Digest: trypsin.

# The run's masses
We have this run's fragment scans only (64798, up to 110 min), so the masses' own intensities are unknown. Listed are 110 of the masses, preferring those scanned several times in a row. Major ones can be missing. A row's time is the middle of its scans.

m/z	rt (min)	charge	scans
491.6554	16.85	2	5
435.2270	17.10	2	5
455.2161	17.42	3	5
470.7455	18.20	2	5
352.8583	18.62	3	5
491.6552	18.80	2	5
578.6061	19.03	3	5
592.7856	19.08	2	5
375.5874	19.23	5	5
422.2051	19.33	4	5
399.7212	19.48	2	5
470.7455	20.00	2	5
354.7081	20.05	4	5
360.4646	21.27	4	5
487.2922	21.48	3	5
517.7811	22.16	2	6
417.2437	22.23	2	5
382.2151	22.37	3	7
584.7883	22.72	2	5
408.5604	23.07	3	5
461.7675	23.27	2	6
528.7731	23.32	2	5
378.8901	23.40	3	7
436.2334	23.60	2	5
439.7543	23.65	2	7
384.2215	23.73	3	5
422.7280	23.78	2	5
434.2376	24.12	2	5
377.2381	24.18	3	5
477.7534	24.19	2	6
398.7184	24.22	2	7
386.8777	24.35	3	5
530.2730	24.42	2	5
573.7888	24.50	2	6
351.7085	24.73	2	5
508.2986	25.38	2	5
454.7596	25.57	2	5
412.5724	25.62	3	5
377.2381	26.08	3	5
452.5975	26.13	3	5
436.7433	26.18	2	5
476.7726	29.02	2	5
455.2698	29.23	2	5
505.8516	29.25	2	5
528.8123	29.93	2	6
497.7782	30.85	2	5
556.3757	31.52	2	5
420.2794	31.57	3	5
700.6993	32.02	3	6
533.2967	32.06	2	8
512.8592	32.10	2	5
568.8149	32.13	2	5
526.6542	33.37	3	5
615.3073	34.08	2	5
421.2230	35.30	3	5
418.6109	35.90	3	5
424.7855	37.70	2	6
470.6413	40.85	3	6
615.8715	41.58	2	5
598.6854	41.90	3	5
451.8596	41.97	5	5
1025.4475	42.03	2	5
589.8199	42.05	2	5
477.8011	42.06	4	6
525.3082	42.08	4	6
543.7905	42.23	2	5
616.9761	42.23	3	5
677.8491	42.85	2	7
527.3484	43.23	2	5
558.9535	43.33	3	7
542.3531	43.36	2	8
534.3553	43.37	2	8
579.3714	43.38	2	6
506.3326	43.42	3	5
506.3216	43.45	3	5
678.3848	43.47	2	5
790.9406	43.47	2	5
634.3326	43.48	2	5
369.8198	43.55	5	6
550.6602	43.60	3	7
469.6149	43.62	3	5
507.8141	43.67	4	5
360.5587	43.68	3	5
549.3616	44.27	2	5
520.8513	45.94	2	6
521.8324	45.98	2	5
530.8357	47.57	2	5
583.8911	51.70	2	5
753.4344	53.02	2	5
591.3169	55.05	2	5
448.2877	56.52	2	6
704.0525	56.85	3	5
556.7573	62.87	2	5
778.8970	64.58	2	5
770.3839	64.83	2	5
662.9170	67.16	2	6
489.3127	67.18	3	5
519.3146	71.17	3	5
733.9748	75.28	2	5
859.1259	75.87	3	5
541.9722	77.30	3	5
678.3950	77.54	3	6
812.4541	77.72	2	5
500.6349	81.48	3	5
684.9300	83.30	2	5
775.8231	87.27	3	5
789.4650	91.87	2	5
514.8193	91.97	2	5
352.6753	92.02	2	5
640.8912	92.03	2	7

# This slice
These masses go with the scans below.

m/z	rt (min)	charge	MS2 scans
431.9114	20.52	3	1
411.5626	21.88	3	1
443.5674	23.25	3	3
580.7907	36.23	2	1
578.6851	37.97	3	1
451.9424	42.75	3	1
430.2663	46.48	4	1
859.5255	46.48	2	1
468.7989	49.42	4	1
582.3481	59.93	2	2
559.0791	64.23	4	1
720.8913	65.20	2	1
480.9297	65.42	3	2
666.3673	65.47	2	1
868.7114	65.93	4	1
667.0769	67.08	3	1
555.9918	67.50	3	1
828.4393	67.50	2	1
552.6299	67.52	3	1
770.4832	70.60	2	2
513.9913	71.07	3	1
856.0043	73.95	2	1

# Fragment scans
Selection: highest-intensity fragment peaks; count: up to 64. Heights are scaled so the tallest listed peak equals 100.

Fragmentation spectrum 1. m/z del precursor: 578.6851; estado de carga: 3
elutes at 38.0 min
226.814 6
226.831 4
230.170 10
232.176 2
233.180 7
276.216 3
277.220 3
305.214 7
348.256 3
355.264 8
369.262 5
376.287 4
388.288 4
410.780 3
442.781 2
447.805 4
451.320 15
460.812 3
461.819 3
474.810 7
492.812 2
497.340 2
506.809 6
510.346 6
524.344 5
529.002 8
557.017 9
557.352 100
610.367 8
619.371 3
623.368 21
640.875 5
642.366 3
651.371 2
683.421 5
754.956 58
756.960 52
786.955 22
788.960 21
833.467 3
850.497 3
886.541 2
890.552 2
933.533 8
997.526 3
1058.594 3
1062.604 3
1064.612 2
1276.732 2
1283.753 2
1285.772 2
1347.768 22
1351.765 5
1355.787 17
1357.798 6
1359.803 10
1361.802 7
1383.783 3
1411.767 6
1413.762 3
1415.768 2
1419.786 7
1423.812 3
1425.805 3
Fragment matches:
451.320 y1
623.368 y3
850.497 y5
997.526 y6
369.262 b1^2
442.781 b2^2
506.809 b3^2
642.366 b6^2
833.467 y5-NH3
933.533 y6-CH4SO
557.352 parent-CH4SO^3
305.214 cleaved tag
Ranked matches: {"(tmtpro)-K(tmtpro)M(ox)QVGDK(tmtpro)": "good"}

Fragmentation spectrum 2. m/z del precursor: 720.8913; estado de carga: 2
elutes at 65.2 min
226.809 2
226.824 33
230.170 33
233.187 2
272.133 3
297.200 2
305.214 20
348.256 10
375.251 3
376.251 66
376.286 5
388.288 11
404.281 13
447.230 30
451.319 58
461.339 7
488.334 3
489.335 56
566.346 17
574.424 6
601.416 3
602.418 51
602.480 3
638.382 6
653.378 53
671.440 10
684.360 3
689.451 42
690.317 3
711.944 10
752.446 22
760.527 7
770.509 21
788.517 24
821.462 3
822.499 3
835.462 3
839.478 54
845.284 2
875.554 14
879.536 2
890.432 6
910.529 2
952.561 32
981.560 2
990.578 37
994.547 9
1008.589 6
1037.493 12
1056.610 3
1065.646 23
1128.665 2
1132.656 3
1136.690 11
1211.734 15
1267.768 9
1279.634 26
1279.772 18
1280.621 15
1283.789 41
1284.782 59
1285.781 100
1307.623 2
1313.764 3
Fragment matches:
447.230 y4
690.317 y7
890.432 y9
1037.493 y10
404.281 b1
638.382 b3
822.499 b5
879.536 b6
994.547 b7
272.133 y2-NH3
376.286 a1
305.214 cleaved tag
Ranked matches: {"(tmtpro)-VFSLAGDASNR": "good"}
Likely interfering peptide: (tmtpro)-ALLSVSDK(tmtpro)/2 at m/z 720.95, with y1 451.319, b2 489.335, y2 566.346, b3 602.418, y3 653.378, b4 689.451, y4 752.446, b5 788.517, y5 839.478, b6 875.554, y6 952.561, b7 990.578, y7 1065.646

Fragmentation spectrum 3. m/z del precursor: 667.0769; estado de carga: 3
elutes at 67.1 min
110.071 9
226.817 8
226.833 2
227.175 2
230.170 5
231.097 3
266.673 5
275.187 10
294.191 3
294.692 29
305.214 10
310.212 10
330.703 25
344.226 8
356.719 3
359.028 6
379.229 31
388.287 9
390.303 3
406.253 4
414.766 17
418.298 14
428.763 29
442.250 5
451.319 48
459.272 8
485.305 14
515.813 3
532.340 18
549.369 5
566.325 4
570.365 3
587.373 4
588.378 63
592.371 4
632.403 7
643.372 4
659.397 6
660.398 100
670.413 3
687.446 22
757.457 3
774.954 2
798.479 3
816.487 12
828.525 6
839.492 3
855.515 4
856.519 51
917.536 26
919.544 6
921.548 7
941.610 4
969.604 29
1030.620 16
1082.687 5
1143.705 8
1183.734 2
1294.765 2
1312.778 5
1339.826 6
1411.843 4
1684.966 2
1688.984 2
Fragment matches:
451.319 y1
588.378 y2
294.692 y2^2
687.446 y3
344.226 y3^2
816.487 y4
917.536 y5
459.272 y5^2
1030.620 y6
515.813 y6^2
1143.705 y7
1339.826 y9
670.413 y9^2
418.298 b1
532.340 b2
660.398 b3
757.457 b4
856.519 b5
969.604 b6
1082.687 b7
1183.734 b8
1312.778 b9
1411.843 b10
774.954 b11^2
570.365 y2-H2O
798.479 y4-H2O
643.372 b3-NH3
839.492 b5-NH3
1294.765 b9-H2O
390.303 a1
632.403 a3
828.525 a5
941.610 a6
227.175 internal II
231.097 internal TE
310.212 internal PVI
110.071 imm(H)
305.214 cleaved tag
Ranked matches: {"(tmtpro)-LNQPVIITEVHK(tmtpro)": "firm"}

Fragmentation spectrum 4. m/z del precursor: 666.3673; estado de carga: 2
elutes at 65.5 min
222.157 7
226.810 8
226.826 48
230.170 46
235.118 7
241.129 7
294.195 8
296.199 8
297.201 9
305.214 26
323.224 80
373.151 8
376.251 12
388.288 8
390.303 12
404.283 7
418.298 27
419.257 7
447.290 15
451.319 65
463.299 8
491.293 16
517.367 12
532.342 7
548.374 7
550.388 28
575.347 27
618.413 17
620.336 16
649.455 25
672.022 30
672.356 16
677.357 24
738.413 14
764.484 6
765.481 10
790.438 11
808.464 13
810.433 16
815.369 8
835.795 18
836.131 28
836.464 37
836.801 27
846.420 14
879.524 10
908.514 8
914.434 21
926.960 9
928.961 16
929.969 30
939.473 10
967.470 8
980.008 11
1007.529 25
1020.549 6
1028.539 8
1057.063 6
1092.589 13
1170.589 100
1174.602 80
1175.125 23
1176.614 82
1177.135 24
Fragment matches:
815.369 y6
914.434 y7
418.298 b1
517.367 b2
618.413 b3
765.481 b4
879.524 b5
390.303 a1
305.214 cleaved tag
Ranked matches: {"(tmtpro)-IVTFNYDR": "good"}

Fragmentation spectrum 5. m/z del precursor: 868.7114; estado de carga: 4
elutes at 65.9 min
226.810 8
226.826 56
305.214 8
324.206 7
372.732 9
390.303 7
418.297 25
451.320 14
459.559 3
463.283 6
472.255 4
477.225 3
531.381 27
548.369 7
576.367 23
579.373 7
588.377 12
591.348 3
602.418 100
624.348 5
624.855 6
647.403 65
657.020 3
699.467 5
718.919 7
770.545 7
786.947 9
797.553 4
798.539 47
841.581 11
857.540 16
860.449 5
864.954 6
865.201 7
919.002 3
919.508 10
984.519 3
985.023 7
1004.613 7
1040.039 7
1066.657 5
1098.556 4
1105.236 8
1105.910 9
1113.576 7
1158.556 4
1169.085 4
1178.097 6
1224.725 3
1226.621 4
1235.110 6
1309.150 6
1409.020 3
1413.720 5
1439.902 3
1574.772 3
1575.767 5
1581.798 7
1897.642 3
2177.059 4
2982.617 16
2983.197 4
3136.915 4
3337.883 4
Fragment matches:
451.320 y1
588.377 y2
579.373 y4^2
786.947 y7^2
919.002 y9^2
984.519 y10^2
463.283 b2
576.367 b3
647.403 b4
857.540 b6
1004.613 b7
1040.039 y11-NH3^2
1169.085 y13-NH3^2
548.369 a3
472.255 internal PLFN
305.214 cleaved tag
985.023 y10^2 M+1
Ranked matches: {"(tmtpro)-TGIAPLFNEEQMTYHYDK(tmtpro)HHK(tmtpro)": "firm"}

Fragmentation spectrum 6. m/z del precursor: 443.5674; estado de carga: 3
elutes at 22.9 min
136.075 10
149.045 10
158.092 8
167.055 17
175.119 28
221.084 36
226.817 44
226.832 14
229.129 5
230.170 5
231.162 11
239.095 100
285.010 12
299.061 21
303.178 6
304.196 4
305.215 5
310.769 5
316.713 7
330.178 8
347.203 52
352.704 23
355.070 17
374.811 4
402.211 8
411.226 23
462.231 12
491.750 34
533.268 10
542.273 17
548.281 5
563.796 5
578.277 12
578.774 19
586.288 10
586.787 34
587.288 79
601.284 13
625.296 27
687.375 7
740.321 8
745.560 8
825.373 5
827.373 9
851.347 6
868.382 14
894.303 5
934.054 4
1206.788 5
Fragment matches:
175.119 y1
347.203 y3
462.231 y4
625.296 y5
740.321 y6
868.382 y7
231.162 b1^2
352.704 b3^2
491.750 b5^2
542.273 b6^2
158.092 y1-NH3
229.129 y2-NH3
330.178 y3-NH3
851.347 y7-NH3
687.375 b3-NH3
533.268 b6-H2O^2
136.075 imm(Y)
305.215 cleaved tag
Ranked matches: {"(tmtpro)-RQDYDTAR": "firm"}

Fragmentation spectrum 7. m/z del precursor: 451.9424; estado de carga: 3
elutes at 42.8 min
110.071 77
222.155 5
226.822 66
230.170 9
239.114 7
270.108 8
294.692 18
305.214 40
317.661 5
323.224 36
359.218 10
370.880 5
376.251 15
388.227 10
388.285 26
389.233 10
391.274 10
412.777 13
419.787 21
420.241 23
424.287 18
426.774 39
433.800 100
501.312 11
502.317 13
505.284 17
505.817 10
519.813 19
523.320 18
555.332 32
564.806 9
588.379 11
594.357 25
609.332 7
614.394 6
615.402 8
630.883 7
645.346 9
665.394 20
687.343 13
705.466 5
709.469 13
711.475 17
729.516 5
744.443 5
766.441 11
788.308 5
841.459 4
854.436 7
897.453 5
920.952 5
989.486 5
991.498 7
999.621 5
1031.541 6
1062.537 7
Fragment matches:
588.379 y2
294.692 y2^2
376.251 b1
523.320 b2
594.357 b3
665.394 b4
766.441 b5
110.071 imm(H)
305.214 cleaved tag
Ranked matches: {"(tmtpro)-AFAATHK(tmtpro)": "good"}

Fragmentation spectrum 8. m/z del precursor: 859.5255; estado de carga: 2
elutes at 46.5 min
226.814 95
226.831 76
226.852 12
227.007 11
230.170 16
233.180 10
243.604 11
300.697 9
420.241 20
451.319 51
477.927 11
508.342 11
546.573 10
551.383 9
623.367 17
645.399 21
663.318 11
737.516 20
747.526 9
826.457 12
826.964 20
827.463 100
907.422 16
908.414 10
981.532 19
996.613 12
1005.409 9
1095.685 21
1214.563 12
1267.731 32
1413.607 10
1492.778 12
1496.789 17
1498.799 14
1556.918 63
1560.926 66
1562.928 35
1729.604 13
Against scan 1, the neutral mass is about 16.00 Da lighter. Shared peaks include scan 1's y1 and y3. Moved by the same mass: scan 1's y6 to 981.532.
Fragment matches:
451.319 y1
623.367 y3
981.532 y6
737.516 b1
996.613 b3
1095.685 b4
1267.731 b6
Ranked matches: {"(tmtpro)-K(tmtpro)MQVGDK(tmtpro)": "fair"}

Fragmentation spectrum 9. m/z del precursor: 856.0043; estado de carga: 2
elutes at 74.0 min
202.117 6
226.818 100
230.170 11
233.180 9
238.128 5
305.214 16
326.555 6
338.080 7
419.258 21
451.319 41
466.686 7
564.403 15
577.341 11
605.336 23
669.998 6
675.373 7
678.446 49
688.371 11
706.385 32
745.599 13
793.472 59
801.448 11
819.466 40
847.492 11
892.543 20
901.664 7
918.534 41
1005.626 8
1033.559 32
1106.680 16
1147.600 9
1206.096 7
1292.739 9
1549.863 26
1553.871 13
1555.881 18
Fragment matches:
451.319 y1
564.403 y2
678.446 y3
793.472 y4
892.543 y5
1005.626 y6
1106.680 y7
1292.739 y8
419.258 b1
605.336 b2
706.385 b3
819.466 b4
918.534 b5
1033.559 b6
1147.600 b7
688.371 b3-H2O
577.341 a2
847.492 parent-NH3^2
305.214 cleaved tag
Ranked matches: {"(tmtpro)-NWTIVN(deam)NLK(tmtpro)": "firm"}

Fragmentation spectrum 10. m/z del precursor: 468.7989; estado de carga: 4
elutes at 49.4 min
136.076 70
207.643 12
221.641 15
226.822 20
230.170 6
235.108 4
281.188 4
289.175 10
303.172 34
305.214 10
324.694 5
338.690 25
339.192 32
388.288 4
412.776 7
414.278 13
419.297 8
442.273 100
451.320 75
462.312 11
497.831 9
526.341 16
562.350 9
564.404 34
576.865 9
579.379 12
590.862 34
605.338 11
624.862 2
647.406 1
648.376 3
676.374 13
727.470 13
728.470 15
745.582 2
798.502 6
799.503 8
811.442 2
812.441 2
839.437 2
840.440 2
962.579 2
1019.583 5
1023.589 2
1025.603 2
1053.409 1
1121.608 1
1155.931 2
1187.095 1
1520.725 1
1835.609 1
Fragment matches:
451.320 y1
579.379 y2
412.776 b2^2
462.312 b3^2
497.831 b4^2
526.341 b5^2
590.862 b6^2
647.406 b7^2
562.350 y2-NH3
305.214 cleaved tag
Ranked matches: {"(tmtpro)-K(tmtpro)SVAGEIQK(tmtpro)": "firm"}

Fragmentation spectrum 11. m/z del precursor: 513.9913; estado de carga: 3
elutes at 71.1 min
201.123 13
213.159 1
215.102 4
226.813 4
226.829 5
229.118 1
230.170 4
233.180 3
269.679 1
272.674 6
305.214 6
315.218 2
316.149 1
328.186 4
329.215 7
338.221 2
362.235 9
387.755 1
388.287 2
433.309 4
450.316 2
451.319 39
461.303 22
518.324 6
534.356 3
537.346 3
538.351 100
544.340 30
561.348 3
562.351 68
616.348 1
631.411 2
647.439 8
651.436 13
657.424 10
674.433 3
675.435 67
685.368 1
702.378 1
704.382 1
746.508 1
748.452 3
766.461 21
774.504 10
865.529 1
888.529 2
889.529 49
Fragment matches:
451.319 y1
538.351 y2
269.679 y2^2
651.436 y3
766.461 y4
865.529 y5
362.235 b1
461.303 b2
562.351 b3
675.435 b4
774.504 b5
889.529 b6
748.452 y4-H2O
544.340 b3-H2O
657.424 b4-H2O
433.309 a2
534.356 a3
647.439 a4
746.508 a5
201.123 internal VT
213.159 internal LV
215.102 internal VD
229.118 internal DI
316.149 internal DIS
328.186 internal LVD
305.214 cleaved tag
Ranked matches: {"(tmtpro)-GVTLVDISK(tmtpro)": "firm"}

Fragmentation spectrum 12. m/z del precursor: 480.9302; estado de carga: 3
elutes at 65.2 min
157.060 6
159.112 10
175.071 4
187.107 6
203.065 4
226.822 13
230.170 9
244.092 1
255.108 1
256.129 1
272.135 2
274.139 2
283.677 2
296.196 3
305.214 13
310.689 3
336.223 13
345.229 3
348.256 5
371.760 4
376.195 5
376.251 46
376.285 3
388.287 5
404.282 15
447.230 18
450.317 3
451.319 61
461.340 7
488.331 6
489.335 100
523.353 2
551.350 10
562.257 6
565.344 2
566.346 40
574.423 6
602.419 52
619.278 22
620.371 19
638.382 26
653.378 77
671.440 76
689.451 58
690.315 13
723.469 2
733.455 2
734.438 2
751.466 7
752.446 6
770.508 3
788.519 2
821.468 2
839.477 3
Same neutral mass as scan 2, at another charge and at about the same time. Recurring here: scan 2's b1, b3, y4 and y7.
Fragment matches:
376.195 y3
447.230 y4
562.257 y5
619.278 y6
690.315 y7
404.282 b1
551.350 b2
638.382 b3
751.466 b4
272.135 y2-NH3
620.371 b3-H2O
733.455 b4-H2O
376.285 a1
523.353 a2
723.469 a4
305.214 cleaved tag
Ranked matches: {"(tmtpro)-VFSLAGDASNR": "firm"}

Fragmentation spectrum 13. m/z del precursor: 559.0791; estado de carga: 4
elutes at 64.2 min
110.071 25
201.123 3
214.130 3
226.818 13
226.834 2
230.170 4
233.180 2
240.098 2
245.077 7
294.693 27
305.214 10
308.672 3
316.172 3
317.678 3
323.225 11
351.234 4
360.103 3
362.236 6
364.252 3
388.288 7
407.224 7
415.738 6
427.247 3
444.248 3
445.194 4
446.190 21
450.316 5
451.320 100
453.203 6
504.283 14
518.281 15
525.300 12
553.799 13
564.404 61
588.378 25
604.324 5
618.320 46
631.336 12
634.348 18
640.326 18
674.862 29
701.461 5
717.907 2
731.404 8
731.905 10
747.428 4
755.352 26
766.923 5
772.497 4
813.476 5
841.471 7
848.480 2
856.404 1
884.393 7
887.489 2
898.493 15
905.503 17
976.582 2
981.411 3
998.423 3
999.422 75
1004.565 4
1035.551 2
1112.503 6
Fragment matches:
451.320 y1
588.378 y2
294.693 y2^2
701.461 y3
351.234 y3^2
772.497 y4
631.336 b3
841.471 b5
898.493 b6
1035.551 b7
518.281 b7^2
553.799 b8^2
618.320 b9^2
674.862 b10^2
731.404 b11^2
766.923 b12^2
813.476 a5
110.071 imm(H)
305.214 cleaved tag
731.905 b11^2 M+1
Ranked matches: {"(tmtpro)-Q(-nh3)QSPLGHAELLALHK(tmtpro)": "speculative", "(tmtpro)-QQ(-nh3)SPLGHAELLALHK(tmtpro)": "speculative"}

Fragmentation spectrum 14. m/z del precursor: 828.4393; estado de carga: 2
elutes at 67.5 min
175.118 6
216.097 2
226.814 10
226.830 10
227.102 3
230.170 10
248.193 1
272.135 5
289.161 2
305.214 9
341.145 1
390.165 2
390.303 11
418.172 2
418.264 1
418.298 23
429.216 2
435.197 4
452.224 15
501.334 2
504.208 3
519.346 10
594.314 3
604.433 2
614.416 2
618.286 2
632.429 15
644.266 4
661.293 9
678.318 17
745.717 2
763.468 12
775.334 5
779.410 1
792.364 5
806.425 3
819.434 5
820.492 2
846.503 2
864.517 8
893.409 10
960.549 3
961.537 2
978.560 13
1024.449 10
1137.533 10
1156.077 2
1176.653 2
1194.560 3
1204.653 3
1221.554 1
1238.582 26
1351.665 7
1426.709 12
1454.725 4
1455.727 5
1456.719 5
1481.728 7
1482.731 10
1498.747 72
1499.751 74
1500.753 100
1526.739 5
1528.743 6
Fragment matches:
175.118 y1
289.161 y2
452.224 y3
678.318 y5
792.364 y6
893.409 y7
1024.449 y8
1137.533 y9
1238.582 y10
418.298 b1
519.346 b2
632.429 b3
763.468 b4
864.517 b5
978.560 b6
1204.653 b8
272.135 y2-NH3
435.197 y3-NH3
661.293 y5-NH3
775.334 y6-NH3
1221.554 y10-NH3
501.334 b2-H2O
614.416 b3-H2O
846.503 b5-H2O
960.549 b6-H2O
961.537 b6-NH3
390.303 a1
604.433 a3
1176.653 a8
819.434 parent-H2O^2
341.145 internal NPE
390.165 internal PEY
504.208 internal NPEY
305.214 cleaved tag
Ranked matches: {"(tmtpro)-LTLMTNPEYNR": "firm"}

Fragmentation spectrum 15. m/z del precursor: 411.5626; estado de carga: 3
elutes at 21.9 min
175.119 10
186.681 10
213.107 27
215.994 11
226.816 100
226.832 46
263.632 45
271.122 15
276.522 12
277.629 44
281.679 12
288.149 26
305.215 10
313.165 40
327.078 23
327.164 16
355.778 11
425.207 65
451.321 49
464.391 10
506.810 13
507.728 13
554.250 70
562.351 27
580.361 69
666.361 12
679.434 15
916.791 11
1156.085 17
Fragment matches:
451.321 y1
580.361 y2
679.434 y3
288.149 b2
425.207 b3
213.107 b3^2
554.250 b4
277.629 b4^2
327.164 b5^2
562.351 y2-H2O
281.679 y2-H2O^2
271.122 b2-NH3
305.215 cleaved tag
Ranked matches: {"MRHEVEK(tmtpro)": "firm"}

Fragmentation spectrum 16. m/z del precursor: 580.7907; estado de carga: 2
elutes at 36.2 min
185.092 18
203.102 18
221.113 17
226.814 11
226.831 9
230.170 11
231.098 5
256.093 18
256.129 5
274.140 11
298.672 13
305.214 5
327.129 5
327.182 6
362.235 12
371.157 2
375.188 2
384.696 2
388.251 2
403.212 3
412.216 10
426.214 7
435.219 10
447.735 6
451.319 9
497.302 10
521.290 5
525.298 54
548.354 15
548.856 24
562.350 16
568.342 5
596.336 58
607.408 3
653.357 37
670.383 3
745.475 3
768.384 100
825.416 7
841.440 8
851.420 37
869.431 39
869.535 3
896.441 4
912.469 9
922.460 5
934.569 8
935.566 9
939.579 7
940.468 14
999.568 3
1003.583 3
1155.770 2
Fragment matches:
221.113 y2
362.235 b1
525.298 b2
596.336 b3
653.357 b4
768.384 b5
869.431 b6
940.468 b7
203.102 y2-H2O
274.140 y3-H2O
375.188 y4-H2O
851.420 b6-H2O
922.460 b7-H2O
497.302 a2
568.342 a3
841.440 a6
912.469 a7
305.214 cleaved tag
Ranked matches: {"(tmtpro)-GYAGDTATT": "firm"}

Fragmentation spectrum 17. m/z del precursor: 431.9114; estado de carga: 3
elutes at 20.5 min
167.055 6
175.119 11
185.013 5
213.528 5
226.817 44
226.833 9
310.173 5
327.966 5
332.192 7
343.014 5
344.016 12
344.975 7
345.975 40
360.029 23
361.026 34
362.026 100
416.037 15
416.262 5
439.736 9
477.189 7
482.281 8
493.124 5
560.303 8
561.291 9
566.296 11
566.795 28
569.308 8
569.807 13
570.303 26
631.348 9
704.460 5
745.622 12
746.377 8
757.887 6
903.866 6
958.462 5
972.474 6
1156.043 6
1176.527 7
Fragment matches:
175.119 y1
416.262 y3
631.348 y5
746.377 y6
332.192 b3^2
439.736 b5^2
560.303 b7^2
Ranked matches: {"(tmtpro)-SRDSQIQR": "tentative"}

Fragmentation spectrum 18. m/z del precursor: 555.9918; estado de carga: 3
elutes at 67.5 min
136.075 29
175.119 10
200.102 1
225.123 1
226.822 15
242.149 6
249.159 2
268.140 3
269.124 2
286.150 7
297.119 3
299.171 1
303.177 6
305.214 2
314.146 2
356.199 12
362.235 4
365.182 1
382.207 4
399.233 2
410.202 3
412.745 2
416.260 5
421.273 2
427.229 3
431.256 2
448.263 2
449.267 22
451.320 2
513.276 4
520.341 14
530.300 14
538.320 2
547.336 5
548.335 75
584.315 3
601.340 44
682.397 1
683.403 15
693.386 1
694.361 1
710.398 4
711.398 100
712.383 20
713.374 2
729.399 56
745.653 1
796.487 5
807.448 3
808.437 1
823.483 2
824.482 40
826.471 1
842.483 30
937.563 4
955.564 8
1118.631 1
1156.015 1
Fragment matches:
175.119 y1
303.177 y2
416.260 y3
530.300 y4
601.340 y5
729.399 y6
842.483 y7
955.564 y8
1118.631 y9
362.235 b1
449.267 b2
548.335 b3
711.398 b4
824.482 b5
937.563 b6
286.150 y2-NH3
399.233 y3-NH3
513.276 y4-NH3
584.315 y5-NH3
431.256 b2-H2O
693.386 b4-H2O
421.273 a2
520.341 a3
683.403 a4
796.487 a5
200.102 internal QA
242.149 internal LQ
299.171 internal ANI
314.146 internal QAN
427.229 internal LQAN
136.075 imm(Y)
305.214 cleaved tag
Ranked matches: {"(tmtpro)-GSVYLLQANIQR": "firm"}

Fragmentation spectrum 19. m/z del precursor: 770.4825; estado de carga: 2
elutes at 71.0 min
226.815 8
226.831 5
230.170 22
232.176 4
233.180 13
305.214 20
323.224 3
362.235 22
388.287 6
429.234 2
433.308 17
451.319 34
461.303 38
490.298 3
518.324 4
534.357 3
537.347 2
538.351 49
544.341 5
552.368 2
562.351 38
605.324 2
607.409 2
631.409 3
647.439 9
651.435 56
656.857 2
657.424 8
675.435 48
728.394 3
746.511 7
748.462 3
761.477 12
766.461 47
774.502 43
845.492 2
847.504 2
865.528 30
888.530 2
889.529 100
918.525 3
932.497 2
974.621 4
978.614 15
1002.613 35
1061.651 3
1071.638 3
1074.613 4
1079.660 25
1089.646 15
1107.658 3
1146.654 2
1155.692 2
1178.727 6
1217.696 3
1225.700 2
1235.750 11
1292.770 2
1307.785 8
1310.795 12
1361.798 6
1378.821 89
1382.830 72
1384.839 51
Same neutral mass as scan 11, in a different charge state and at about the same time. Shared peaks include that scan's b4, b5, b6, y1, y2, y3, y4 and y5.
Fragment matches:
451.319 y1
538.351 y2
651.435 y3
766.461 y4
865.528 y5
978.614 y6
1079.660 y7
1178.727 y8
362.235 b1
461.303 b2
562.351 b3
675.435 b4
774.502 b5
889.529 b6
1002.613 b7
1089.646 b8
1061.651 y7-H2O
544.341 b3-H2O
657.424 b4-H2O
1071.638 b8-H2O
433.308 a2
534.357 a3
647.439 a4
746.511 a5
974.621 a7
761.477 parent-H2O^2
429.234 internal TLVD
305.214 cleaved tag
Ranked matches: {"(tmtpro)-GVTLVDISK(tmtpro)": "firm"}

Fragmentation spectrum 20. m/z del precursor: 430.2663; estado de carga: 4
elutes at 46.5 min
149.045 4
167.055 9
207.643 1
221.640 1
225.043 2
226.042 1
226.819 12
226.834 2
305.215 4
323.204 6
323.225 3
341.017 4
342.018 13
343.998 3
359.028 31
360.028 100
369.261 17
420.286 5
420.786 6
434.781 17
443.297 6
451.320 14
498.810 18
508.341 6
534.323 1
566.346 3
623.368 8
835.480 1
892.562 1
Compared with scan 1, this peptide measures about 16.00 Da lighter. Shared peaks include scan 1's b1^2, y1 and y3. Moved by the same mass, divided by the ion's charge: that scan's b2^2 to 434.781, b3^2 to 498.810.
Fragment matches:
451.320 y1
566.346 y2
623.368 y3
369.261 b1^2
434.781 b2^2
498.810 b3^2
305.215 cleaved tag
Ranked matches: {"(tmtpro)-K(tmtpro)MQVGDK(tmtpro)": "firm"}

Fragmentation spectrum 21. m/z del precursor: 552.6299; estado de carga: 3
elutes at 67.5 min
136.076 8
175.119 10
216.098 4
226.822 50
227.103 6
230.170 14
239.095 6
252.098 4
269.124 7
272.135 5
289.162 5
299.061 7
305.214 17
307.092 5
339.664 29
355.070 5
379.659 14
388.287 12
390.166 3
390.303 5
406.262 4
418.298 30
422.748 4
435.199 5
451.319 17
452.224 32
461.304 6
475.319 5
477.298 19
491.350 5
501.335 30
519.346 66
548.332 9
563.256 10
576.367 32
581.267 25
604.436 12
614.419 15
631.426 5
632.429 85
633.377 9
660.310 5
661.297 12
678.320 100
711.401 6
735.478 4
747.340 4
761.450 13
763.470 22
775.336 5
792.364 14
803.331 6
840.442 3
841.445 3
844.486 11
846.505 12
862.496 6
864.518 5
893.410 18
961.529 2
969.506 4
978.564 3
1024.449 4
The same neutral mass as scan 14, in a different charge state and at about the same time. The peaks in common include scan 14's b6, y1, y2, y3, y5, y6, y7 and y8.
Fragment matches:
175.119 y1
289.162 y2
452.224 y3
581.267 y4
678.320 y5
339.664 y5^2
792.364 y6
893.410 y7
1024.449 y8
418.298 b1
519.346 b2
632.429 b3
763.470 b4
864.518 b5
978.564 b6
272.135 y2-NH3
435.199 y3-NH3
563.256 y4-H2O
660.310 y5-H2O
661.297 y5-NH3
775.336 y6-NH3
501.335 b2-H2O
614.419 b3-H2O
846.505 b5-H2O
961.529 b6-NH3
390.303 a1
491.350 a2
604.436 a3
735.478 a4
216.098 internal TN
227.103 internal PE
390.166 internal PEY
136.076 imm(Y)
305.214 cleaved tag
Ranked matches: {"(tmtpro)-LTLMTNPEYNR": "firm"}

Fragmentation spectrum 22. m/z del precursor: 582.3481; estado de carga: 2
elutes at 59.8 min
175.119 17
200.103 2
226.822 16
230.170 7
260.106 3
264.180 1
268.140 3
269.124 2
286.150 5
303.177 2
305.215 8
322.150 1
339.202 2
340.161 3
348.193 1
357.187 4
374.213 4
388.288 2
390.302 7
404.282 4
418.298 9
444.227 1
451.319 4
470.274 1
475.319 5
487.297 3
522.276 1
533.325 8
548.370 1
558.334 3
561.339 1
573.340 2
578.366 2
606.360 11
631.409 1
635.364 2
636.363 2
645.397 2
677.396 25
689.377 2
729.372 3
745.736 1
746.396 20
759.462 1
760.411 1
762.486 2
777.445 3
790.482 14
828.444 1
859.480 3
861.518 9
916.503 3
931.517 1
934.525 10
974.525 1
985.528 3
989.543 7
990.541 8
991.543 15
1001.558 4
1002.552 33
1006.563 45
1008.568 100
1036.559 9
Fragment matches:
175.119 y1
303.177 y2
374.213 y3
487.297 y4
558.334 y5
689.377 y6
746.396 y7
418.298 b1
475.319 b2
606.360 b3
677.396 b4
790.482 b5
861.518 b6
286.150 y2-NH3
357.187 y3-NH3
470.274 y4-NH3
729.372 y7-NH3
390.302 a1
578.366 a3
762.486 a5
573.340 parent-H2O^2
260.106 internal GMA
305.215 cleaved tag
Ranked matches: {"(tmtpro)-IGMALAQR": "firm"}

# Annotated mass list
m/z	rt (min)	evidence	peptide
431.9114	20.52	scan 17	(tmtpro)-SRDSQIQR (uncertain)
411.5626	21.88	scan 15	MRHEVEK(tmtpro)
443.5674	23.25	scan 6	(tmtpro)-RQDYDTAR
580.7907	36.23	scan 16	(tmtpro)-GYAGDTATT
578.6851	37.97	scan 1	(tmtpro)-K(tmtpro)M(ox)QVGDK(tmtpro)
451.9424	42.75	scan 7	(tmtpro)-AFAATHK(tmtpro)
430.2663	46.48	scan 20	(tmtpro)-K(tmtpro)MQVGDK(tmtpro)
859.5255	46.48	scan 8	(tmtpro)-K(tmtpro)MQVGDK(tmtpro) (uncertain)
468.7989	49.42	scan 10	(tmtpro)-K(tmtpro)SVAGEIQK(tmtpro)
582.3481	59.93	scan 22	(tmtpro)-IGMALAQR
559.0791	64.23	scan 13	(tmtpro)-Q(-nh3)QSPLGHAELLALHK(tmtpro) (only a guess)
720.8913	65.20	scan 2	(tmtpro)-VFSLAGDASNR
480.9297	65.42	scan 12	(tmtpro)-VFSLAGDASNR
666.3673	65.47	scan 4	(tmtpro)-IVTFNYDR
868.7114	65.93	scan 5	(tmtpro)-TGIAPLFNEEQMTYHYDK(tmtpro)HHK(tmtpro)
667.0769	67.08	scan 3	(tmtpro)-LNQPVIITEVHK(tmtpro)
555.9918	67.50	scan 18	(tmtpro)-GSVYLLQANIQR
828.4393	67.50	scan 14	(tmtpro)-LTLMTNPEYNR
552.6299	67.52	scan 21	(tmtpro)-LTLMTNPEYNR
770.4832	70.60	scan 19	(tmtpro)-GVTLVDISK(tmtpro)
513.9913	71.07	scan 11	(tmtpro)-GVTLVDISK(tmtpro)
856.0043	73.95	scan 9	(tmtpro)-NWTIVN(deam)NLK(tmtpro)